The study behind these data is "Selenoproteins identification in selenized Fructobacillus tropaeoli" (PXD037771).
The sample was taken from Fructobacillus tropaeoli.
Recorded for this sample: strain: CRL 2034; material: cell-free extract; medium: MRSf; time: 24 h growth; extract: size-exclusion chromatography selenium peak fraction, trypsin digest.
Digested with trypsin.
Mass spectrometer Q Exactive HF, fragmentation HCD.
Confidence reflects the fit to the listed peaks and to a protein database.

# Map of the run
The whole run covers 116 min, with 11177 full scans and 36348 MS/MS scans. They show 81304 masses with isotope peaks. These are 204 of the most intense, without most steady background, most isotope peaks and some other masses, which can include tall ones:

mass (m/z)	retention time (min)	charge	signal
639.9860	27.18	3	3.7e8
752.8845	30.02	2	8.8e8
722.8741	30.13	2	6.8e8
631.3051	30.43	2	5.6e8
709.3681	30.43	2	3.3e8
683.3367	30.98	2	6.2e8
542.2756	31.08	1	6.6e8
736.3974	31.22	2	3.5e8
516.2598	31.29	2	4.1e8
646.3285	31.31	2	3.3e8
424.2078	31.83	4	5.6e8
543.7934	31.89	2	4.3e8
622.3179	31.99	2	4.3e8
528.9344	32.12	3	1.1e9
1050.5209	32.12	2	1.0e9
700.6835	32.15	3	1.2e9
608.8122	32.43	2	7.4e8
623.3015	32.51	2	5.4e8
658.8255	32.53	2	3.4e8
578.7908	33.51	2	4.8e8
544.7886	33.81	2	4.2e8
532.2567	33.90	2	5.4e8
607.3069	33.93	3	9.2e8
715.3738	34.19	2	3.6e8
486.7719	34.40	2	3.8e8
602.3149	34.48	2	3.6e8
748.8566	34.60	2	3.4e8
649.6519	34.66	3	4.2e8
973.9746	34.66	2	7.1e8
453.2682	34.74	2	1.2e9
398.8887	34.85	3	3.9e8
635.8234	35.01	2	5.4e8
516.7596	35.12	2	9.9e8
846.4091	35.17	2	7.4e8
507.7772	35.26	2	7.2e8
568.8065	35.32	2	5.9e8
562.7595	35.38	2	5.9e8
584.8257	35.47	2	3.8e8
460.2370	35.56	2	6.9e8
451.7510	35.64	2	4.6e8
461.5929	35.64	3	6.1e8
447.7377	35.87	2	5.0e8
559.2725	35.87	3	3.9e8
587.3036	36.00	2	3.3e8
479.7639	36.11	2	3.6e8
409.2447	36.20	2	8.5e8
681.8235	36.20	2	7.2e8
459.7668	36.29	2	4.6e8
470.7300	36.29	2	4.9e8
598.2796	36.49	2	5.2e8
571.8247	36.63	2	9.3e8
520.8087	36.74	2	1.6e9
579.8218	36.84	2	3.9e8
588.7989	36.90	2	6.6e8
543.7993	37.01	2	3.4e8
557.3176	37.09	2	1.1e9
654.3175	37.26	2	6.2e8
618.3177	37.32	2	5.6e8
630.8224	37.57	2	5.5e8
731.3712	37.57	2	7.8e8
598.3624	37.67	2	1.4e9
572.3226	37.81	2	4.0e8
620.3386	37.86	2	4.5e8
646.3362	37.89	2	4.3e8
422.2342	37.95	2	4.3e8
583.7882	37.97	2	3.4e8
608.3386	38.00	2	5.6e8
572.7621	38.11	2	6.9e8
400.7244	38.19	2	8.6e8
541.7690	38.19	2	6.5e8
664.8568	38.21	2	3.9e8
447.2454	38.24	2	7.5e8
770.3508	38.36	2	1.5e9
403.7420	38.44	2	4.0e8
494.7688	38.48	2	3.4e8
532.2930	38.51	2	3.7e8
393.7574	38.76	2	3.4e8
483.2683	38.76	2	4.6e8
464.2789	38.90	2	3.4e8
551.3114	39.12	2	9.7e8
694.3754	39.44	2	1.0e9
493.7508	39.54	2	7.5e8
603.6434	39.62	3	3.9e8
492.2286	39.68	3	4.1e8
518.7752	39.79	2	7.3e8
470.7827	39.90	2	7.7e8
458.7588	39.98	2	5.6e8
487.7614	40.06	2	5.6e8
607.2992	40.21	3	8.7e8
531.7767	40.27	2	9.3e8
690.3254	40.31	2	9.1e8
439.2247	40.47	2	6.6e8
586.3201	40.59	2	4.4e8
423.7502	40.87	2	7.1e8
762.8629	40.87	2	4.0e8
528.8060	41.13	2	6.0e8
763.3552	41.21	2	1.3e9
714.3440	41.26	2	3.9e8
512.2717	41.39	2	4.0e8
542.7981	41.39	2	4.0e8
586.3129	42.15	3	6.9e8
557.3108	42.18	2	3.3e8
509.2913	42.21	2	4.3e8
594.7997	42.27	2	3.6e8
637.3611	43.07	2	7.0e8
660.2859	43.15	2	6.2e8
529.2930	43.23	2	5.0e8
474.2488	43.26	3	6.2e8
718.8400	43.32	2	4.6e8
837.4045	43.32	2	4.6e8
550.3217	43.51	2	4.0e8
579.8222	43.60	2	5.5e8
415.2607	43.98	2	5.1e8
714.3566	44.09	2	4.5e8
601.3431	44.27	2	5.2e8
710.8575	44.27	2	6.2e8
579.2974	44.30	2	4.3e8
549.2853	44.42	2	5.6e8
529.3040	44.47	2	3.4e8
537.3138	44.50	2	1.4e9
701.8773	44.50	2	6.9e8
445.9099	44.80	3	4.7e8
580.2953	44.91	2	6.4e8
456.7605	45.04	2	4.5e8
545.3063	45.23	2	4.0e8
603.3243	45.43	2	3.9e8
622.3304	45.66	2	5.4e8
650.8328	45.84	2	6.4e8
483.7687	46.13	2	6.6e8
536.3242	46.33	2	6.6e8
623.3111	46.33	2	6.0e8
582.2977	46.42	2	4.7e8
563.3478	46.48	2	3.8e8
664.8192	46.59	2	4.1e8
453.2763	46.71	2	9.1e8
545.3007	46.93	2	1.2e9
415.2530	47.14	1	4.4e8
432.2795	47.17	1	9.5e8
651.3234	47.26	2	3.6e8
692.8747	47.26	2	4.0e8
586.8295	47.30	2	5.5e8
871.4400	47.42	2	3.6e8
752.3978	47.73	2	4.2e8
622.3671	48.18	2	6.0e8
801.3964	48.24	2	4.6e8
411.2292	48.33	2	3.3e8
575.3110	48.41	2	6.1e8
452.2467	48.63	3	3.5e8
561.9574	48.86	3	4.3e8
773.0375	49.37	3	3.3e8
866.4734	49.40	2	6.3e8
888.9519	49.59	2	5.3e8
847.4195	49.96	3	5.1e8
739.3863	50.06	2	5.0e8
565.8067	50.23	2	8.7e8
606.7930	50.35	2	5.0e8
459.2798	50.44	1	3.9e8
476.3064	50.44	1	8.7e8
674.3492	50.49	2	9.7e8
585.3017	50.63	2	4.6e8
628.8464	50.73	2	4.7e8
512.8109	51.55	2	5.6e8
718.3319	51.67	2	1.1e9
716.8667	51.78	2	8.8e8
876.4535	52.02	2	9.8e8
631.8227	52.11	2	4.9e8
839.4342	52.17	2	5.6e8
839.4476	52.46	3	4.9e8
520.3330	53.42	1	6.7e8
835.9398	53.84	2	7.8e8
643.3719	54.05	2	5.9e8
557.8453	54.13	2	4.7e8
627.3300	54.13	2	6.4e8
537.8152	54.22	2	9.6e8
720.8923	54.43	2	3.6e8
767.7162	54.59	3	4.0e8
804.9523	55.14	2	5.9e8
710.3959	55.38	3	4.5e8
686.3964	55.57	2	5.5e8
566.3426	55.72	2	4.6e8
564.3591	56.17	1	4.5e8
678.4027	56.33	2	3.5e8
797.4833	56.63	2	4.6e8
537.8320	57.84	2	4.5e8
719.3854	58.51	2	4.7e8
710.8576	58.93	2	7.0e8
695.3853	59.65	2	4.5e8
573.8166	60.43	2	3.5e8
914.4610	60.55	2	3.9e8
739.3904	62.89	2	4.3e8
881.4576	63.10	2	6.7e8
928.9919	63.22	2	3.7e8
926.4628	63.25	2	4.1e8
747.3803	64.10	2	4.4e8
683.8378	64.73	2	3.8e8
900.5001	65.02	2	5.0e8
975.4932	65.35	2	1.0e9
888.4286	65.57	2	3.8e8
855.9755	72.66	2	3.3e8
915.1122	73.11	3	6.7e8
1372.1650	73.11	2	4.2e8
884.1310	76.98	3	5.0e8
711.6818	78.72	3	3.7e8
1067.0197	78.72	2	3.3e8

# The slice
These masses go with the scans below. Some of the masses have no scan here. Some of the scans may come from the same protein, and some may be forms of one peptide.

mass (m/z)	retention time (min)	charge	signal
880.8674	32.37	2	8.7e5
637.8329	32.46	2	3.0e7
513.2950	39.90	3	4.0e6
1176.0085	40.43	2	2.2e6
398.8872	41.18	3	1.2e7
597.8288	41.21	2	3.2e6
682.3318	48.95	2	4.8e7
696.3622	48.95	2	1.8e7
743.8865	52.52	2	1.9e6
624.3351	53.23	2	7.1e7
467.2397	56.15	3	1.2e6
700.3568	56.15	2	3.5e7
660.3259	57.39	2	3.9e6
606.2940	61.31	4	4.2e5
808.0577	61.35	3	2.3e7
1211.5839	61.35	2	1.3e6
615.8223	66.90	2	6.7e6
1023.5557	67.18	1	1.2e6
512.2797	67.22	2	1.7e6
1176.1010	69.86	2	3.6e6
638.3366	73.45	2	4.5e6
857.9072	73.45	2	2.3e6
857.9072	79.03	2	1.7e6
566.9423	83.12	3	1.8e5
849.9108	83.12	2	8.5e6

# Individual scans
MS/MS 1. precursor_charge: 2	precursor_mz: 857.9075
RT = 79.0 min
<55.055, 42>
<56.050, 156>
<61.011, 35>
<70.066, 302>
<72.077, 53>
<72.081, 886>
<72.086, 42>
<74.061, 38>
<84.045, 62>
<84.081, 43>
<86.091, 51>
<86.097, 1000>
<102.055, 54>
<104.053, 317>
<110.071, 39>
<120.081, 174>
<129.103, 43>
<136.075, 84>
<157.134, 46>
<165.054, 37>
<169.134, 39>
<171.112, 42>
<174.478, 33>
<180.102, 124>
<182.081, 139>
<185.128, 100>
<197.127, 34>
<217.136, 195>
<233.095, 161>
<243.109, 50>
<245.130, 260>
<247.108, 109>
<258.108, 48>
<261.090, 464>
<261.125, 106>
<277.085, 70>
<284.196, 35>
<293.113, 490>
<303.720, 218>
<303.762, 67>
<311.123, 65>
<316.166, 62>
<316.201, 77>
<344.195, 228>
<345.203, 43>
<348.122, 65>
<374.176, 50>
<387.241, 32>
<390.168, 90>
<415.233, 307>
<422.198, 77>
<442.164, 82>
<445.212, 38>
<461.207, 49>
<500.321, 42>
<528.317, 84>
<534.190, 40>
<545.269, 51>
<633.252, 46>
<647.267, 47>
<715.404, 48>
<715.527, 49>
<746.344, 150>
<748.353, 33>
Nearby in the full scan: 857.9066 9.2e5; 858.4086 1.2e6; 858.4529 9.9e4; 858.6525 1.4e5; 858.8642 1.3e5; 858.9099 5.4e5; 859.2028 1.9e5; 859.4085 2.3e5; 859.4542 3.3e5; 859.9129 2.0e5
Annotation: 182.081 y(1) +Y | 311.123 y(2) +E | 442.164 y(3) +M | 261.125 b(2) +IM[Oxidation] | 390.168 b(3) +E | 461.207 b(4) +A | 647.267 b(6) +GE | 746.344 b(7) +V | 293.113 y(2)-H2O | 197.127 b(2)-CH4SO | 157.134 int. AL-CO | 171.112 int. VA | 185.128 int. AL | 233.095 int. ME-CO | 245.130 int. PF | 258.108 int. EAG | 261.090 int. ME | 277.085 int. M[Oxidation]E | 284.196 int. VAL | 344.195 int. VPF | 348.122 int. M[Oxidation]EA | 374.176 int. LME | 415.233 int. PFVA | 445.212 int. ALME | 528.317 int. PFVAL | 70.066 Imm-P | 72.081 Imm-V | 84.045 Imm-E-H2O | 86.097 Imm-L/I | 102.055 Imm-E | 104.053 Imm-M | 120.081 Imm-F | 136.075 Imm-Y
First choice: IM[Oxidation]EAGEVPFVALMEY (0.99)
From: Adenine phosphoribosyltransferase (apt, A0A3F3GYN1)

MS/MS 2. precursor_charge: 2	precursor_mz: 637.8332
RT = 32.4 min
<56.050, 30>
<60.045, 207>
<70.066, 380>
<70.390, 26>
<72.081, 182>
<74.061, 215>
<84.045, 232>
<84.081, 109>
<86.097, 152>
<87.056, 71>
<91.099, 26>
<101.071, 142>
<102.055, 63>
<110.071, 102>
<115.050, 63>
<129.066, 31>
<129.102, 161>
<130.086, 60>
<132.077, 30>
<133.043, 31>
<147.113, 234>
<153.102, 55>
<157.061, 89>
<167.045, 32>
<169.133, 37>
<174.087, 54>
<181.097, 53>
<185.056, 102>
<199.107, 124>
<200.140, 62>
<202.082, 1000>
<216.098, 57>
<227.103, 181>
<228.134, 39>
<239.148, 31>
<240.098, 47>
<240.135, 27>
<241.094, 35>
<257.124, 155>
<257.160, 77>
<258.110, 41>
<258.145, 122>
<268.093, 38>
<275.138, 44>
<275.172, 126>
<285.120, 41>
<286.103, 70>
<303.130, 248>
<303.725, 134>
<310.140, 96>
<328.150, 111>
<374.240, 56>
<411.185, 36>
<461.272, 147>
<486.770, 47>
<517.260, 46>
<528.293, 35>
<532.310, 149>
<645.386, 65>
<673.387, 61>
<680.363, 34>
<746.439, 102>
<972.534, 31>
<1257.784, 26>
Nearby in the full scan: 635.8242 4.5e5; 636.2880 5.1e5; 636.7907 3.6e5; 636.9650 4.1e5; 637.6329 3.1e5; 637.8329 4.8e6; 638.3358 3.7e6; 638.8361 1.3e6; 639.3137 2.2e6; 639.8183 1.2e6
Annotation: 147.113 y(1) +K | 275.172 y(2) +Q | 374.240 y(3) +V | 461.272 y(4) +S | 532.310 y(5) +A | 746.439 y(7) +TL | 972.534 y(9) +PE | 486.770 y(9)^2+ | 202.082 b(2) +SN | 303.130 b(3) +T | 129.102 y(1)-H2O | 130.086 y(1)-NH3 | 257.160 y(2)-H2O | 258.145 y(2)-NH3 | 528.293 y(10)-H2O^2+ | 185.056 b(2)-NH3 | 285.120 b(3)-H2O | 286.103 b(3)-NH3 | 60.045 a(1) | 174.087 a(2) | 275.138 a(3) | 181.097 int. TP-H2O | 199.107 int. TP | 200.140 int. VQ-CO | 216.098 int. NT | 227.103 int. PE | 228.134 int. VQ | 310.140 int. TPE-H2O | 328.150 int. TPE | 70.066 Imm-P | 72.081 Imm-V | 74.061 Imm-T | 84.045 Imm-E-H2O | 84.081 Imm-K-NH3 | 86.097 Imm-L/I | 87.056 Imm-N | 101.071 Imm-Q | 102.055 Imm-E
First choice: SNTPETLASVQK (0.99)
From: Arabinogalactan endo-beta-1,4-galactanase (R53137_KAKDMLNK_00482, A0ABN9YN89)

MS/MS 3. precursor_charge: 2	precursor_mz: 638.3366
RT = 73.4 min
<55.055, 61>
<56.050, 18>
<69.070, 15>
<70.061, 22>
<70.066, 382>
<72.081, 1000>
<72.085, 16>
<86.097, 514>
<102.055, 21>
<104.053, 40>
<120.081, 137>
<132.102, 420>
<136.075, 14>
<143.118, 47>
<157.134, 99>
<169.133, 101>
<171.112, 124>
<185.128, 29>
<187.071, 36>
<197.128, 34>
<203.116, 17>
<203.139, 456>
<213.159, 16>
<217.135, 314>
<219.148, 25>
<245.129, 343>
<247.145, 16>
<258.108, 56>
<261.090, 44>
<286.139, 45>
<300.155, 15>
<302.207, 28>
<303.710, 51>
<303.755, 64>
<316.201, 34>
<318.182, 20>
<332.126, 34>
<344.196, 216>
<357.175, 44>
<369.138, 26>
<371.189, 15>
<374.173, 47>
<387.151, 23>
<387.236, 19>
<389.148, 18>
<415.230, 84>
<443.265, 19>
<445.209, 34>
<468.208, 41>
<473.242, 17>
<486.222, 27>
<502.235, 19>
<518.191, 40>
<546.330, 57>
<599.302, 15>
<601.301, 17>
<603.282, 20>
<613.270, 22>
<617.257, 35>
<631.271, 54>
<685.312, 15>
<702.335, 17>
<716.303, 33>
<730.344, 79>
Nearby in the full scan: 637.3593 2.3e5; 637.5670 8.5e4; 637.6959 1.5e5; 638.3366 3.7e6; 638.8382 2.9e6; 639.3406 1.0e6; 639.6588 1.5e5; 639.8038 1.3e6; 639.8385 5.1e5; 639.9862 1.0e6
Annotation: 132.102 y(1) +L | 203.139 y(2) +A | 302.207 y(3) +V | 546.330 y(5) +PF | 245.129 b(2) +IM | 374.173 b(3) +E | 445.209 b(4) +A | 502.235 b(5) +G | 631.271 b(6) +E | 730.344 b(7) +V | 185.128 y(2)-H2O | 613.270 b(6)-H2O | 217.135 a(2) | 603.282 a(6) | 143.118 int. VA-CO | 169.133 int. VP-CO | 171.112 int. VA | 187.071 int. GE | 197.128 int. VP | 219.148 int. FV-CO | 247.145 int. FV | 258.108 int. EAG | 261.090 int. ME | 286.139 int. GEV | 318.182 int. FVA | 332.126 int. MEA | 344.196 int. VPF | 357.175 int. AGEV | 387.151 int. EAGE | 389.148 int. MEAG | 443.265 int. VPFV | 473.242 int. EVPF | 70.066 Imm-P | 72.081 Imm-V | 86.097 Imm-L/I | 102.055 Imm-E | 104.053 Imm-M | 120.081 Imm-F
First choice: IMEAGEVPFVAL (0.99)
From: Adenine phosphoribosyltransferase (apt, A0A3F3GYN1)

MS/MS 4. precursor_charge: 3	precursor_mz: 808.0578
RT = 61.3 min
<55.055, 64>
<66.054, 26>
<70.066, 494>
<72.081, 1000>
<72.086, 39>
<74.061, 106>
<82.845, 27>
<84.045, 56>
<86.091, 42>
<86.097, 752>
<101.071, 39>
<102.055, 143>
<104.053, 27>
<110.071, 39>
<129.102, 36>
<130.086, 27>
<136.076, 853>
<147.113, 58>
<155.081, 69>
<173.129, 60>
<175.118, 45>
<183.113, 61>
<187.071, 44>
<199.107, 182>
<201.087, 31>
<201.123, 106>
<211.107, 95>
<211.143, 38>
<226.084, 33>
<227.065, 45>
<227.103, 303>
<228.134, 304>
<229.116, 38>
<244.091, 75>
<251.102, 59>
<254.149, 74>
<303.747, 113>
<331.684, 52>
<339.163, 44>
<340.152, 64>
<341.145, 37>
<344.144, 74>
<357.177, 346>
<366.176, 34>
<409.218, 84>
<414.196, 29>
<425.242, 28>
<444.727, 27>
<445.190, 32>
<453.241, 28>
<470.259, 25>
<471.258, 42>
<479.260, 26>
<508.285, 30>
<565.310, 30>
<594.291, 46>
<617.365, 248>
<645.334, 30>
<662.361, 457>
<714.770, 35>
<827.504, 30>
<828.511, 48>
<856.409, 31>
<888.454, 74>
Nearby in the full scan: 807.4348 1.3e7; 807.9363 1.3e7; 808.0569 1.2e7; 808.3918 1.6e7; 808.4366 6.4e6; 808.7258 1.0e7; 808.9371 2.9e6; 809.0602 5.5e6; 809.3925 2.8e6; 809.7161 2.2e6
Annotation: 175.118 y(1) +R | 409.218 y(3) +SF | 508.285 y(4) +V | 565.310 y(5) +G | 662.361 y(6) +P | 331.684 y(6)^2+ | 888.454 y(8) +PE | 444.727 y(8)^2+ | 229.116 b(2) +ID | 479.260 b(4) +LH | 594.291 b(5) +D | 856.409 b(7) +YV | 645.334 y(6)-NH3 | 211.107 b(2)-H2O | 201.123 a(2) | 155.081 int. PG | 199.107 int. PE-CO | 227.103 int. PE | 254.149 int. PGV | 344.144 int. VED | 366.176 int. DLH | 445.190 int. TVED | 70.066 Imm-P | 72.081 Imm-V | 74.061 Imm-T | 84.045 Imm-E-H2O | 86.097 Imm-L/I | 102.055 Imm-E | 110.071 Imm-H | 136.076 Imm-Y
First choice: IDLHDYVATVEDYPEPGVSFR (0.99)
From: Adenine phosphoribosyltransferase (apt, A0A3F3GYN1)
Another precursor seems to contribute: LNELGEMPLPPYIK, charge 2, m/z 807.43; its peaks: 147.113 y(1) | 228.134 b(2) | 357.177 b(3) | 470.259 b(4) | 617.365 y(5) | 827.504 y(7)

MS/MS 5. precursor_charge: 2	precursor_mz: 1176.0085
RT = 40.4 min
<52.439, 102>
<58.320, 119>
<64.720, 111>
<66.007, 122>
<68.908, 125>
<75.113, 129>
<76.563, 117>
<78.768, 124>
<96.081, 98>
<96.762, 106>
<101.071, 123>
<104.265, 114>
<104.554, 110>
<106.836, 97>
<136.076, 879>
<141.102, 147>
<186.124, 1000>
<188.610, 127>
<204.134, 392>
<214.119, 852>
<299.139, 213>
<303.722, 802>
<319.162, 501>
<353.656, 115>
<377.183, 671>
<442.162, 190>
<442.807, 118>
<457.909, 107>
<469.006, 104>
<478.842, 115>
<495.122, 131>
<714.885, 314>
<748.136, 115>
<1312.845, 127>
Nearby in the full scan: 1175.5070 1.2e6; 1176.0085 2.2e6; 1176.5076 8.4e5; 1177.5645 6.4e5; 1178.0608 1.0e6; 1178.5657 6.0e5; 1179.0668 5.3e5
Annotation: 204.134 y(2) +GK | 319.162 y(3) +D | 214.119 b(2) +NV | 377.183 b(3) +Y | 186.124 a(2) | 442.162 int. YYD | 101.071 Imm-Q | 136.076 Imm-Y
First choice: NVYYDQNGDMQYGQQNIDGK at M+1 (0.60) / none of these (0.40)
From: Arabinogalactan endo-beta-1,4-galactanase (R53137_KAKDMLNK_00482, A0ABN9YN89), if the peptide is right

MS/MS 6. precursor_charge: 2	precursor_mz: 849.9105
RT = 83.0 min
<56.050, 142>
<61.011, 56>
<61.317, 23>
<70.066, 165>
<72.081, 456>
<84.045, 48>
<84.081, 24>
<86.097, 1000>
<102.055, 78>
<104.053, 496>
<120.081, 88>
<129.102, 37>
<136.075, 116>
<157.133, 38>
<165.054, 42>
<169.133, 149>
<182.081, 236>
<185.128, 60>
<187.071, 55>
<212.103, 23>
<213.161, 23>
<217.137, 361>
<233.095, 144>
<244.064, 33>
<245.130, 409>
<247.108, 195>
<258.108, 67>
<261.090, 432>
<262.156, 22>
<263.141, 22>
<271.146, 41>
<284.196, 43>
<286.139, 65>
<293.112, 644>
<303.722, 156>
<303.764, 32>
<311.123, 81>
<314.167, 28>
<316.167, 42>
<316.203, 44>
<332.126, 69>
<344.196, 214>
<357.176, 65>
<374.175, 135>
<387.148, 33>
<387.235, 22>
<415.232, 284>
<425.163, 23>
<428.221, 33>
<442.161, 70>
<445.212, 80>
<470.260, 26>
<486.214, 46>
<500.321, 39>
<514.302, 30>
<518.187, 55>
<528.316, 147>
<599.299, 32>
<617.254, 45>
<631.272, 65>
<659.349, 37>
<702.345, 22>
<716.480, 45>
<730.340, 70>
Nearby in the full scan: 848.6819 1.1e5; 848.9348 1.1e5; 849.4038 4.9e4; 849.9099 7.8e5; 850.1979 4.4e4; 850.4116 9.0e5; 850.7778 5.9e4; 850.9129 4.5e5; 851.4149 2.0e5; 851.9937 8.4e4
Against scan 1, this peptide measures about 15.99 Da lighter. Recurring here: that scan's y(1), y(2) and y(3). Moved by the same mass: scan 1's b(2) to 245.130, b(3) to 374.175, b(4) to 445.212, b(6) to 631.272, b(7) to 730.340.
Annotation: 182.081 y(1) +Y | 311.123 y(2) +E | 442.161 y(3) +M | 245.130 b(2) +IM | 374.175 b(3) +E | 445.212 b(4) +A | 631.272 b(6) +GE | 730.340 b(7) +V | 293.112 y(2)-H2O | 217.137 a(2) | 702.345 a(7) | 157.133 int. AL-CO | 185.128 int. AL | 187.071 int. GE | 233.095 int. ME-CO | 258.108 int. EAG | 261.090 int. ME | 284.196 int. VAL | 286.139 int. GEV | 316.167 int. ALM | 332.126 int. MEA | 344.196 int. VPF | 357.176 int. AGEV | 387.148 int. EAGE | 415.232 int. PFVA | 528.316 int. PFVAL | 70.066 Imm-P | 72.081 Imm-V | 84.045 Imm-E-H2O | 86.097 Imm-L/I | 102.055 Imm-E | 104.053 Imm-M | 120.081 Imm-F | 136.075 Imm-Y
First choice: IMEAGEVPFVALMEY (0.99)
From: Adenine phosphoribosyltransferase (apt, A0A3F3GYN1)

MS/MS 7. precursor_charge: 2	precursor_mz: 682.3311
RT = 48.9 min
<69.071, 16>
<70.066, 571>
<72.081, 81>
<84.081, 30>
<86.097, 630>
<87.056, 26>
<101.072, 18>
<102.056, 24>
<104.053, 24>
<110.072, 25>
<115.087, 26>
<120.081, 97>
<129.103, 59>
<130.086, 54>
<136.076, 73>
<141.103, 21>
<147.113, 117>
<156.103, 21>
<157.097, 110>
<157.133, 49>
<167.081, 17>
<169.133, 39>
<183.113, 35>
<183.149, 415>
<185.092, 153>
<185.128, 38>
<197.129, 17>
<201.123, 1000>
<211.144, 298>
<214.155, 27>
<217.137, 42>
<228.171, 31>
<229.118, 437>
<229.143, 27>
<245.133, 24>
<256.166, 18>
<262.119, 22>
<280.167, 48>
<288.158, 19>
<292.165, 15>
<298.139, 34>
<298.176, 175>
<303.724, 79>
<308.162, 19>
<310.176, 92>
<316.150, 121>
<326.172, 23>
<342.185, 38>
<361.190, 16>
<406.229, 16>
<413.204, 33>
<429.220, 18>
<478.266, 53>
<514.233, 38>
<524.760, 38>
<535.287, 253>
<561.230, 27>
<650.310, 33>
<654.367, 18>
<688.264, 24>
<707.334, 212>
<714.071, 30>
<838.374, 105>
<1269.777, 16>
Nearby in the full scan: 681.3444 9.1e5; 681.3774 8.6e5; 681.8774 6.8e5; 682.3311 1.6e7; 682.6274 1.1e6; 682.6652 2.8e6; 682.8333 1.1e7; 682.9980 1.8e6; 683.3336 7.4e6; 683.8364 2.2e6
Annotation: 147.113 y(1) +K | 310.176 y(2) +Y | 478.266 y(4) +PA | 535.287 y(5) +G | 650.310 y(6) +D | 707.334 y(7) +G | 838.374 y(8) +M | 524.760 y(10)^2+ +PL | 229.118 b(2) +DI | 316.150 b(3) +S | 413.204 b(4) +P | 129.103 y(1)-H2O | 130.086 y(1)-NH3 | 292.165 y(2)-H2O | 298.139 b(3)-H2O | 201.123 a(2) | 288.158 a(3) | 157.097 int. SP-CO | 167.081 int. SP-H2O | 183.149 int. PL-CO | 185.092 int. SP | 211.144 int. PL | 217.137 int. LM-CO | 245.133 int. LM | 280.167 int. ISP-H2O | 298.176 int. ISP | 342.185 int. PLM | 429.220 int. SPLM | 514.233 int. PLMGD | 70.066 Imm-P | 84.081 Imm-K-NH3 | 86.097 Imm-L/I | 104.053 Imm-M | 136.076 Imm-Y
First choice: DISPLMGDGPAYK (0.99)
From: Adenine phosphoribosyltransferase (apt, A0A3F3GYN1)

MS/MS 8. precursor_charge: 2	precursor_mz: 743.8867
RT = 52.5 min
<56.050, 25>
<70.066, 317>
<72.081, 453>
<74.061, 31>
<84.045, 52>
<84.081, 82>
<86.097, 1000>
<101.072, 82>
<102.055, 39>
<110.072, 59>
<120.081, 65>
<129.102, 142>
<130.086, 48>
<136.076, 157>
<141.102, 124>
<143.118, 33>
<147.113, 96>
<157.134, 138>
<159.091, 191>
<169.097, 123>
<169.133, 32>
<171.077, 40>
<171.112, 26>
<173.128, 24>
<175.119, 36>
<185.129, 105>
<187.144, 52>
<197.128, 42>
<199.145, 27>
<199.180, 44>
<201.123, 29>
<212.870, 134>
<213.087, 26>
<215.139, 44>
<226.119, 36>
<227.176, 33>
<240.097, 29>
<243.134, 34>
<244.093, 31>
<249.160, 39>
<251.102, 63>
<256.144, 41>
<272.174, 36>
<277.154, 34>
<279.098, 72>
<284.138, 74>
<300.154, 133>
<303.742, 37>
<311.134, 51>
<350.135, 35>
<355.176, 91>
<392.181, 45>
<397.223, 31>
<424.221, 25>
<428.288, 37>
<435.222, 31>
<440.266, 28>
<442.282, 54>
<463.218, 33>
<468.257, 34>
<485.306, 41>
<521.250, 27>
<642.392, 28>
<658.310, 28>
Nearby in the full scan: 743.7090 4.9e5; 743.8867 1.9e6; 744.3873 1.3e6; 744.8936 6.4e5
Annotation: 147.113 y(1) +K | 428.288 y(4) +PAL | 485.306 y(5) +G | 169.097 b(2) +AP | 355.176 b(3) +W | 468.257 b(4) +L | 129.102 y(1)-H2O | 130.086 y(1)-NH3 | 141.102 a(2) | 440.266 a(4) | 157.134 int. AL-CO | 185.129 int. AL | 226.119 int. GPA | 244.093 int. QD | 251.102 int. DY-CO | 256.144 int. PW-CO | 279.098 int. DY | 284.138 int. PW | 397.223 int. PWL | 70.066 Imm-P | 84.045 Imm-Q-NH3 | 84.081 Imm-K-NH3 | 86.097 Imm-L/I | 101.072 Imm-Q | 136.076 Imm-Y | 159.091 Imm-W
First choice: APWLQDYQGPALK (0.50) / none of these (0.50)
From: Glycosyltransferase involved in cell wall bisynthesis (RfaB) (R53137_KAKDMLNK_01070, A0ABM9MX30), if the peptide is right

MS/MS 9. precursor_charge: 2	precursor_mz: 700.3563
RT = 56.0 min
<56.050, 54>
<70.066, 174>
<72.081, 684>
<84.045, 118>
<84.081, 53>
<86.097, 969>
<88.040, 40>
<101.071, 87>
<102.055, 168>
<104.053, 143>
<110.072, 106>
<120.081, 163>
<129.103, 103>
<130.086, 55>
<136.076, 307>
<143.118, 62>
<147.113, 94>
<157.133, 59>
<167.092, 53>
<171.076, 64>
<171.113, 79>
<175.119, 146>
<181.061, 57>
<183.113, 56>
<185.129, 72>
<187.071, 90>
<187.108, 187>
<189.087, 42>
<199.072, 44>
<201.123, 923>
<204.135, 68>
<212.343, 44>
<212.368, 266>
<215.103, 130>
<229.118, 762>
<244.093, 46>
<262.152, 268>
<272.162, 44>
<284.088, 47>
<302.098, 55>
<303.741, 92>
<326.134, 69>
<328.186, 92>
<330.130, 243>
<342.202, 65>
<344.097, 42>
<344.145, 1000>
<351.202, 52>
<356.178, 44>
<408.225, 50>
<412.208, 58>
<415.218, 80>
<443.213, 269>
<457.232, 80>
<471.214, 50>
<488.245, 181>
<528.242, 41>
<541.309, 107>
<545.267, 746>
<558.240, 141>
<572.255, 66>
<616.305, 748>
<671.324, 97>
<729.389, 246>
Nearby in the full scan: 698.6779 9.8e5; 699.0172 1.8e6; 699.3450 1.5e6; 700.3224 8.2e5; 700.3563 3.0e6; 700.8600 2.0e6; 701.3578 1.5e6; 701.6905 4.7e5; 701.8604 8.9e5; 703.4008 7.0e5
Annotation: 175.119 y(1) +R | 262.152 y(2) +S | 488.245 y(4) +PE | 545.267 y(5) +G | 616.305 y(6) +A | 729.389 y(7) +I | 229.118 b(2) +DL | 344.145 b(3) +D | 443.213 b(4) +V | 558.240 b(5) +D | 671.324 b(6) +L | 528.242 y(5)-NH3 | 326.134 b(3)-H2O | 88.040 a(1) | 201.123 a(2) | 415.218 a(4) | 157.133 int. IA-CO | 185.129 int. IA | 187.108 int. DV-CO | 215.103 int. DV | 328.186 int. LDV | 330.130 int. DVD | 342.202 int. DLI | 70.066 Imm-P | 72.081 Imm-V | 84.045 Imm-E-H2O | 86.097 Imm-L/I | 102.055 Imm-E
First choice: DLDVDLIAGPESR (0.99)
From: Adenine phosphoribosyltransferase (apt, A0A3F3GYN1)

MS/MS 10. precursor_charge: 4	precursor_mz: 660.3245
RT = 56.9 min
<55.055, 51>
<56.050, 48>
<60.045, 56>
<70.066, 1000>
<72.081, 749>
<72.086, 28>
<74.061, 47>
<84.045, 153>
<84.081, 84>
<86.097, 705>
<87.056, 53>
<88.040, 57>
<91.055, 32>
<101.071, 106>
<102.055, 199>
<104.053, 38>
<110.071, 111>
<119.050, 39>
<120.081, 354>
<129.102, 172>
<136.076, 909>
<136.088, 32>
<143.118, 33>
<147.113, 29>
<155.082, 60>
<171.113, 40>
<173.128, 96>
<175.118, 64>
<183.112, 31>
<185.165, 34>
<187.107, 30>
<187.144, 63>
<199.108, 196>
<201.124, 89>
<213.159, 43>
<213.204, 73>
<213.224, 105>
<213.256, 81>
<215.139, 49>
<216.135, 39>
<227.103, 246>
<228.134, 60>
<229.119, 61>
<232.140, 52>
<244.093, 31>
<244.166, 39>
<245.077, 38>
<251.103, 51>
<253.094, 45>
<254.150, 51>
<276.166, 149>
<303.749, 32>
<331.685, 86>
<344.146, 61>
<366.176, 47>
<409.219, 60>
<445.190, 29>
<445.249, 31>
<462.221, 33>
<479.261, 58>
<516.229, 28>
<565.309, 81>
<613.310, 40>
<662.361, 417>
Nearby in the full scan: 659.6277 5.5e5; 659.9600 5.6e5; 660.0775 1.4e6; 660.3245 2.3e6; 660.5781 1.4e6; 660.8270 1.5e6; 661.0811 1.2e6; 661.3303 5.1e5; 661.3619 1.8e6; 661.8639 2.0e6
Annotation: no ion series assigned
First choice: none found

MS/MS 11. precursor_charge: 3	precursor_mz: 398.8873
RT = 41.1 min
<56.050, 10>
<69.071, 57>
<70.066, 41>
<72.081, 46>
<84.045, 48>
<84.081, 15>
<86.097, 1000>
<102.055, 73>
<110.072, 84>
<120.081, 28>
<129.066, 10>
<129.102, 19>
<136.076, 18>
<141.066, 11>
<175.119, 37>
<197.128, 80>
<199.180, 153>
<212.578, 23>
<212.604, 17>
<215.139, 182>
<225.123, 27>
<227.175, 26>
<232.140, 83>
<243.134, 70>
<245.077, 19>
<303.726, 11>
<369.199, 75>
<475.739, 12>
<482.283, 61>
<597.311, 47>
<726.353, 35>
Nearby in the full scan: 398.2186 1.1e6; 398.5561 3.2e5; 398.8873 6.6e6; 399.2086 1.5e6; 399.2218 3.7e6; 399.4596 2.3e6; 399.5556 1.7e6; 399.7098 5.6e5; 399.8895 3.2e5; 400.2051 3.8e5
Annotation: 175.119 y(1) +R | 232.140 y(2) +G | 369.199 y(3) +H | 482.283 y(4) +L | 597.311 y(5) +D | 726.353 y(6) +E | 227.175 b(2) +II | 475.739 y(8)-H2O^2+ | 199.180 a(2) | 215.139 int. IE-CO | 225.123 int. IE-H2O | 243.134 int. IE | 245.077 int. ED | 84.045 Imm-E-H2O | 86.097 Imm-L/I | 102.055 Imm-E | 110.072 Imm-H
First choice: IIELEDLHGR (0.99)
From: Adenine phosphoribosyltransferase (apt, A0A3F3GYN1)

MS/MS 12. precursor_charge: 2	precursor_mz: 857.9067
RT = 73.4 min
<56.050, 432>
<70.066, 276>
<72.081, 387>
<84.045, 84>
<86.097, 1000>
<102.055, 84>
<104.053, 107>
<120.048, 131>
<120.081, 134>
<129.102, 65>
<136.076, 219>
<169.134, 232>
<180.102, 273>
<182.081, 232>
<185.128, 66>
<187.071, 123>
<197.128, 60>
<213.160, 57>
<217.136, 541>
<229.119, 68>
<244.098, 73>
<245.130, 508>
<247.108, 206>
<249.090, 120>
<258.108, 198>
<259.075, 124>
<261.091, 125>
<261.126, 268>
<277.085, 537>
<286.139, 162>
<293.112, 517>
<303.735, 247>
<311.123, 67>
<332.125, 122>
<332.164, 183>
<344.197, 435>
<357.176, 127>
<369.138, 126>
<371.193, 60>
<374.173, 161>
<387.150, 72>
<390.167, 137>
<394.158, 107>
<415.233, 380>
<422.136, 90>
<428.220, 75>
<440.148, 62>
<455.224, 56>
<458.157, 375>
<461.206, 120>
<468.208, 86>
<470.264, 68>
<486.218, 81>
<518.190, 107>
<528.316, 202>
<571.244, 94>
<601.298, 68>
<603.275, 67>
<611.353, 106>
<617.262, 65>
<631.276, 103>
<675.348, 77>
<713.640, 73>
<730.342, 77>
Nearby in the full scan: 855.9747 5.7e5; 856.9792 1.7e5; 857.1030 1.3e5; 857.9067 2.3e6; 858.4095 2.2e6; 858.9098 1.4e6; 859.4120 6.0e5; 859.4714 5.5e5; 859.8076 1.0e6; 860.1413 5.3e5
Against scan 6, the neutral mass is about 15.99 Da heavier. Recurring here: scan 6's b(2), b(3), b(6), b(7), y(1) and y(2). Shifted by that mass: scan 6's y(3) to 458.157.
Annotation: 182.081 y(1) +Y | 311.123 y(2) +E | 458.157 y(3) +M[Oxidation] | 571.244 y(4) +L | 245.130 b(2) +IM | 374.173 b(3) +E | 631.276 b(6) +AGE | 730.342 b(7) +V | 293.112 y(2)-H2O | 394.158 y(3)-CH4SO | 440.148 y(3)-H2O | 217.136 a(2) | 603.275 a(6) | 169.134 int. VP-CO | 185.128 int. AL | 187.071 int. GE | 197.128 int. VP | 229.119 int. EV | 249.090 int. M[Oxidation]E-CO | 258.108 int. EAG | 259.075 int. M[Oxidation]E-H2O | 261.091 int. ME | 261.126 int. LM[Oxidation] | 277.085 int. M[Oxidation]E | 286.139 int. GEV | 332.125 int. MEA | 332.164 int. ALM[Oxidation] | 344.197 int. VPF | 357.176 int. AGEV | 387.150 int. EAGE | 390.167 int. LM[Oxidation]E | 415.233 int. PFVA | 461.206 int. ALM[Oxidation]E | 528.316 int. PFVAL | 675.348 int. PFVALM[Oxidation] | 70.066 Imm-P | 72.081 Imm-V | 84.045 Imm-E-H2O | 86.097 Imm-L/I | 102.055 Imm-E | 104.053 Imm-M | 120.081 Imm-F | 136.076 Imm-Y
First choice: IMEAGEVPFVALM[Oxidation]EY (0.99)
From: Adenine phosphoribosyltransferase (apt, A0A3F3GYN1)

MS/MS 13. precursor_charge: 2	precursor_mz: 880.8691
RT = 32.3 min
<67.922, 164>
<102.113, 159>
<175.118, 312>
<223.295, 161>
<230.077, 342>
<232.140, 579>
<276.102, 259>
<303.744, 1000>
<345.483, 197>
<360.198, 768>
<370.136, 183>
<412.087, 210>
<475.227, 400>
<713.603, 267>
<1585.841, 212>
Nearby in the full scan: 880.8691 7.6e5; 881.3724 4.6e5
Annotation: 175.118 y(1) +R | 232.140 y(2) +G | 360.198 y(3) +Q | 475.227 y(4) +D | 230.077 b(2) +ND | 370.136 b(4)-H2O
First choice: NDGTMQYGQQYDQGR (0.90)
From: Arabinogalactan endo-beta-1,4-galactanase (R53137_KAKDMLNK_00482, A0ABN9YN89)

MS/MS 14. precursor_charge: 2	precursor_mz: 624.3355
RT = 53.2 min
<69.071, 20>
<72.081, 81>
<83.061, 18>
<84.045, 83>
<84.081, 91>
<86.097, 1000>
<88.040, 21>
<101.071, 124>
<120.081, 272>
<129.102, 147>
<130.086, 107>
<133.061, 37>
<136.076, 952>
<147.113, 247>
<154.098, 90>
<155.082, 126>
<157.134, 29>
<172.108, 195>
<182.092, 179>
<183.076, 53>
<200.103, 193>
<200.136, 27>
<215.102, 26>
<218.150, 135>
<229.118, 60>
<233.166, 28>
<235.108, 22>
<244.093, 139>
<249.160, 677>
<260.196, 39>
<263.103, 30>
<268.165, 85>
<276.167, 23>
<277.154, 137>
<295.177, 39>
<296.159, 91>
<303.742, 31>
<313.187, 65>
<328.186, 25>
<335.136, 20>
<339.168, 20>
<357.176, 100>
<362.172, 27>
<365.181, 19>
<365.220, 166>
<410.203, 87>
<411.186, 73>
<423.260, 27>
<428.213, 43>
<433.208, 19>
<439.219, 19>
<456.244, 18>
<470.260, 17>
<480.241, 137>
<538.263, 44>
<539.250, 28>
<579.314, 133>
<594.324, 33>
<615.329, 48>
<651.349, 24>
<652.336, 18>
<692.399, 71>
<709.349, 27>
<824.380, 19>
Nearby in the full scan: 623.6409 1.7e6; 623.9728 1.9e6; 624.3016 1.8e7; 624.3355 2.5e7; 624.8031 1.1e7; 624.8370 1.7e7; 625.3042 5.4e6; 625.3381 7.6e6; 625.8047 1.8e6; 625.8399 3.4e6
Annotation: 147.113 y(1) +K | 218.150 y(2) +A | 365.220 y(3) +F | 480.241 y(4) +D | 579.314 y(5) +V | 692.399 y(6) +I | 200.103 b(2) +QA | 313.187 b(3) +I | 428.213 b(4) +D | 129.102 y(1)-H2O | 130.086 y(1)-NH3 | 182.092 b(2)-H2O | 183.076 b(2)-NH3 | 295.177 b(3)-H2O | 296.159 b(3)-NH3 | 410.203 b(4)-H2O | 411.186 b(4)-NH3 | 538.263 b(5)-H2O | 539.250 b(5)-NH3 | 651.349 b(6)-H2O | 652.336 b(6)-NH3 | 101.071 a(1) | 172.108 a(2) | 615.329 precursor-H2O^2+ | 215.102 int. VD | 229.118 int. ID | 235.108 int. DF-CO | 244.093 int. DQ | 263.103 int. DF | 328.186 int. IVD | 357.176 int. IDQ | 362.172 int. VDF | 433.208 int. VDFA | 456.244 int. DQIV | 470.260 int. IDQI | 72.081 Imm-V | 84.045 Imm-Q-NH3 | 84.081 Imm-K-NH3 | 86.097 Imm-L/I | 88.040 Imm-D | 120.081 Imm-F
First choice: QAIDQIVDFAK (0.99)
From: Adenine phosphoribosyltransferase (apt, A0A3F3GYN1)
Another precursor seems to contribute: YLFDDNGYLK, charge 2, m/z 624.30; its peaks: 260.196 y(2) | 277.154 b(2) | 423.260 y(3) | 594.324 y(5) | 709.349 y(6) | 824.380 y(7)

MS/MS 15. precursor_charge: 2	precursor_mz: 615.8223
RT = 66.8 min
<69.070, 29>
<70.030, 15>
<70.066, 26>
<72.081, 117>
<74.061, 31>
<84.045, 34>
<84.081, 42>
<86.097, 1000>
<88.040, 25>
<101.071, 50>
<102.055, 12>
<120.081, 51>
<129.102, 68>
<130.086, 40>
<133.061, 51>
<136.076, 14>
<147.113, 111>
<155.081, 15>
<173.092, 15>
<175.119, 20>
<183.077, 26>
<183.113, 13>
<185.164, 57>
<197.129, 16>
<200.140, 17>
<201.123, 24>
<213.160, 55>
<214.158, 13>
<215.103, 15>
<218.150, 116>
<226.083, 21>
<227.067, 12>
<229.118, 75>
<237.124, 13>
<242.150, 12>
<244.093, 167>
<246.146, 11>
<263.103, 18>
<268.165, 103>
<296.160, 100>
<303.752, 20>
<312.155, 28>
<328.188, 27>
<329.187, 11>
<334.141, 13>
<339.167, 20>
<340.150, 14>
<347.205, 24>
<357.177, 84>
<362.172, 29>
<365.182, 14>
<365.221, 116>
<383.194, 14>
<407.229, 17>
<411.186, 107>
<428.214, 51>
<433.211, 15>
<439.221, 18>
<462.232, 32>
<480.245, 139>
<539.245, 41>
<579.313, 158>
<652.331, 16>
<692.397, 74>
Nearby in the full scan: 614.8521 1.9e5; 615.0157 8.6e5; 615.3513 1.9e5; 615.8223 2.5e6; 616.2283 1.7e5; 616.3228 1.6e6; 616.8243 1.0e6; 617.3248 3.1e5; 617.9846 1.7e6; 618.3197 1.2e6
Against scan 14, the neutral mass is about 17.03 Da lighter. The peaks in common include that scan's y(1), y(2), y(3), y(4), y(5) and y(6). Shifted by that mass: that scan's b(2) to 183.077, b(3) to 296.160, b(4) to 411.186.
Annotation: 147.113 y(1) +K | 218.150 y(2) +A | 365.221 y(3) +F | 480.245 y(4) +D | 579.313 y(5) +V | 692.397 y(6) +I | 183.077 b(2) +[Gln->pyro-Glu]-QA | 296.160 b(3) +I | 411.186 b(4) +D | 539.245 b(5) +Q | 652.331 b(6) +I | 129.102 y(1)-H2O | 130.086 y(1)-NH3 | 200.140 y(2)-H2O | 201.123 y(2)-NH3 | 347.205 y(3)-H2O | 462.232 y(4)-H2O | 84.045 a(1) | 155.081 a(2) | 268.165 a(3) | 383.194 a(4) | 185.164 int. IV-CO | 213.160 int. IV | 215.103 int. VD | 229.118 int. ID | 242.150 int. QI | 244.093 int. DQ | 263.103 int. DF | 328.188 int. IVD | 334.141 int. DFA | 357.177 int. IDQ | 362.172 int. VDF | 428.214 int. AIDQ | 433.211 int. VDFA | 72.081 Imm-V | 84.081 Imm-K-NH3 | 86.097 Imm-L/I | 88.040 Imm-D | 101.071 Imm-Q | 120.081 Imm-F
First choice: [Gln->pyro-Glu]-QAIDQIVDFAK (0.99)
From: Adenine phosphoribosyltransferase (apt, A0A3F3GYN1)

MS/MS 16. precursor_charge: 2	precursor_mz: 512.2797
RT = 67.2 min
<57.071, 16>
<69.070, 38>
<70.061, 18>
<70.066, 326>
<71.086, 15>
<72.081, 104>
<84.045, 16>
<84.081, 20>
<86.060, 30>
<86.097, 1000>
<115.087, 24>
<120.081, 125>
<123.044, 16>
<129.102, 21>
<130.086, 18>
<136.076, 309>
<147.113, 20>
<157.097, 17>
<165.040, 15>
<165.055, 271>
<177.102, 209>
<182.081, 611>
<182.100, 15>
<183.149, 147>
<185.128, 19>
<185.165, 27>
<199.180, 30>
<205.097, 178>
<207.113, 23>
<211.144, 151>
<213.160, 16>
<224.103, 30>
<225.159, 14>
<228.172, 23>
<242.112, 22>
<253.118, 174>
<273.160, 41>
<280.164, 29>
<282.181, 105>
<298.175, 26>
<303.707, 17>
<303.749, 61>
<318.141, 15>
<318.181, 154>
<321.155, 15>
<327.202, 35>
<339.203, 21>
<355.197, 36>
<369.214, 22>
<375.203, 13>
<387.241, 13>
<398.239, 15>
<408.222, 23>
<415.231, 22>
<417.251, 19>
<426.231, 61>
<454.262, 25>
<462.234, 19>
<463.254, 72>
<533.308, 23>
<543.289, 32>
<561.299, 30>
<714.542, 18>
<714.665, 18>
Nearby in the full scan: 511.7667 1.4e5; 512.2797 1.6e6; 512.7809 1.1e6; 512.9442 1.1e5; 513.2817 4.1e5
Annotation: 182.081 y(1) +Y | 253.118 y(2) +A | 463.254 y(4) +PL | 205.097 b(2) +GF | 318.181 b(3) +I | 417.251 b(4) +V | 561.299 b(6) +GS | 543.289 b(6)-H2O | 177.102 a(2) | 533.308 a(6) | 129.102 int. VG-CO | 157.097 int. VG | 183.149 int. PL-CO | 185.128 int. LA | 185.165 int. IV-CO | 211.144 int. PL | 213.160 int. IV | 224.103 int. GSP-H2O | 242.112 int. GSP | 280.164 int. SPL-H2O | 282.181 int. PLA | 298.175 int. SPL | 355.197 int. GSPL | 369.214 int. SPLA | 70.066 Imm-P | 72.081 Imm-V | 86.097 Imm-L/I | 120.081 Imm-F | 136.076 Imm-Y
First choice: GFIVGSPLAY (0.99)
From: Adenine phosphoribosyltransferase (apt, A0A3F3GYN1)

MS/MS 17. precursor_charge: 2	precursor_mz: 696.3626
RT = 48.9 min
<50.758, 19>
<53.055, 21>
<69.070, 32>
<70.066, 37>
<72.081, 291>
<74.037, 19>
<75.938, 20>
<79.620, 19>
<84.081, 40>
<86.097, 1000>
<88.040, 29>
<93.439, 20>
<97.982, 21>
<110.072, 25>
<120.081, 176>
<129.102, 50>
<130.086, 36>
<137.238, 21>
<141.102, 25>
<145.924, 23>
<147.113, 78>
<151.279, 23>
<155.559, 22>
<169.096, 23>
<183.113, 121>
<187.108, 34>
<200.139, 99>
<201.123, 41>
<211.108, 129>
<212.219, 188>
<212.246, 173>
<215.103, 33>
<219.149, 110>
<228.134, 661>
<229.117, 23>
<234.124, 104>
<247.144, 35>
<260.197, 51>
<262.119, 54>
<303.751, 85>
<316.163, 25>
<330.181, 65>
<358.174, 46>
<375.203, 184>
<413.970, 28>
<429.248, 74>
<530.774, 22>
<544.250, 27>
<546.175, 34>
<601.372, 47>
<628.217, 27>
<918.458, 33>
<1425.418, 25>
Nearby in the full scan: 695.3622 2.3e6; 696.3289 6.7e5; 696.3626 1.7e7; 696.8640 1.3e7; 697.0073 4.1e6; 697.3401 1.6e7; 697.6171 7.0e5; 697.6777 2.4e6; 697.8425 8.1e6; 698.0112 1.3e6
Annotation: 147.113 y(1) +K | 260.197 y(2) +I | 601.372 y(5) +NNI | 918.458 y(8) +DSD | 228.134 b(2) +IN | 375.203 b(3) +F | 129.102 y(1)-H2O | 130.086 y(1)-NH3 | 211.108 b(2)-NH3 | 358.174 b(3)-NH3 | 200.139 a(2) | 187.108 int. VD-CO | 215.103 int. VD | 219.149 int. FV-CO | 234.124 int. NF-CO | 247.144 int. FV | 262.119 int. NF | 72.081 Imm-V | 84.081 Imm-K-NH3 | 86.097 Imm-L/I | 88.040 Imm-D | 120.081 Imm-F
First choice: INFVDSDNNIIK (0.99)
From: Arabinogalactan endo-beta-1,4-galactanase (R53137_KAKDMLNK_00482, A0ABN9YN89)

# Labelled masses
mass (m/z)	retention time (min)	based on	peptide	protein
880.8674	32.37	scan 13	NDGTMQYGQQYDQGR	Arabinogalactan endo-beta-1,4-galactanase (A0ABN9YN89)
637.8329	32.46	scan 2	SNTPETLASVQK	Arabinogalactan endo-beta-1,4-galactanase (A0ABN9YN89)
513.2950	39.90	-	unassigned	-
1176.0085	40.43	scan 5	NVYYDQNGDMQYGQQNIDGK at M+1 (uncertain)	Arabinogalactan endo-beta-1,4-galactanase (A0ABN9YN89), if the peptide is right
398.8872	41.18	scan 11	IIELEDLHGR	apt
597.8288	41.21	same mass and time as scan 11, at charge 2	IIELEDLHGR	apt
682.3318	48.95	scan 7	DISPLMGDGPAYK	apt
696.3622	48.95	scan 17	INFVDSDNNIIK	Arabinogalactan endo-beta-1,4-galactanase (A0ABN9YN89)
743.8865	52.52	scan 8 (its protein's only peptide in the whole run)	APWLQDYQGPALK (only a guess)	Glycosyltransferase involved in cell wall bisynthesis (RfaB) (A0ABM9MX30), if the peptide is right (rests on one peptide)
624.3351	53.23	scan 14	QAIDQIVDFAK	apt
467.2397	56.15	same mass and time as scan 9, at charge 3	DLDVDLIAGPESR	apt
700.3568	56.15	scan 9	DLDVDLIAGPESR	apt
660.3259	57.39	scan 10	unassigned	-
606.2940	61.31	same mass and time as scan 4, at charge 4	IDLHDYVATVEDYPEPGVSFR	apt
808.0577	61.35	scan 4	IDLHDYVATVEDYPEPGVSFR	apt
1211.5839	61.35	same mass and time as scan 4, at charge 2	IDLHDYVATVEDYPEPGVSFR	apt
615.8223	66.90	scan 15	[Gln->pyro-Glu]-QAIDQIVDFAK	apt
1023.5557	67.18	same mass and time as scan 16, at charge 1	GFIVGSPLAY	apt
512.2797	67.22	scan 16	GFIVGSPLAY	apt
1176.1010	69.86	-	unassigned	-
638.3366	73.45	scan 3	IMEAGEVPFVAL	apt
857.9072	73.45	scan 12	IMEAGEVPFVALM[Oxidation]EY	apt
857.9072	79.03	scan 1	IM[Oxidation]EAGEVPFVALMEY	apt
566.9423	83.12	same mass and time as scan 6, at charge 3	IMEAGEVPFVALMEY	apt
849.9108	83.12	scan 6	IMEAGEVPFVALMEY	apt

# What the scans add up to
- Scans 1, 3, 4, 6, 7, 9, 11, 12, 14, 15 and 16: 8 peptides of Adenine phosphoribosyltransferase (apt, A0A3F3GYN1). These scans cover residues 4-71, 151-160 and 163-177 of its 177 residues.
- Scans 2, 13 and 17: 3 peptides of Arabinogalactan endo-beta-1,4-galactanase (R53137_KAKDMLNK_00482, A0ABN9YN89). These scans cover residues 858-869, 1031-1042 and 1261-1275 of its 1398 residues. Scan 5 may belong here too.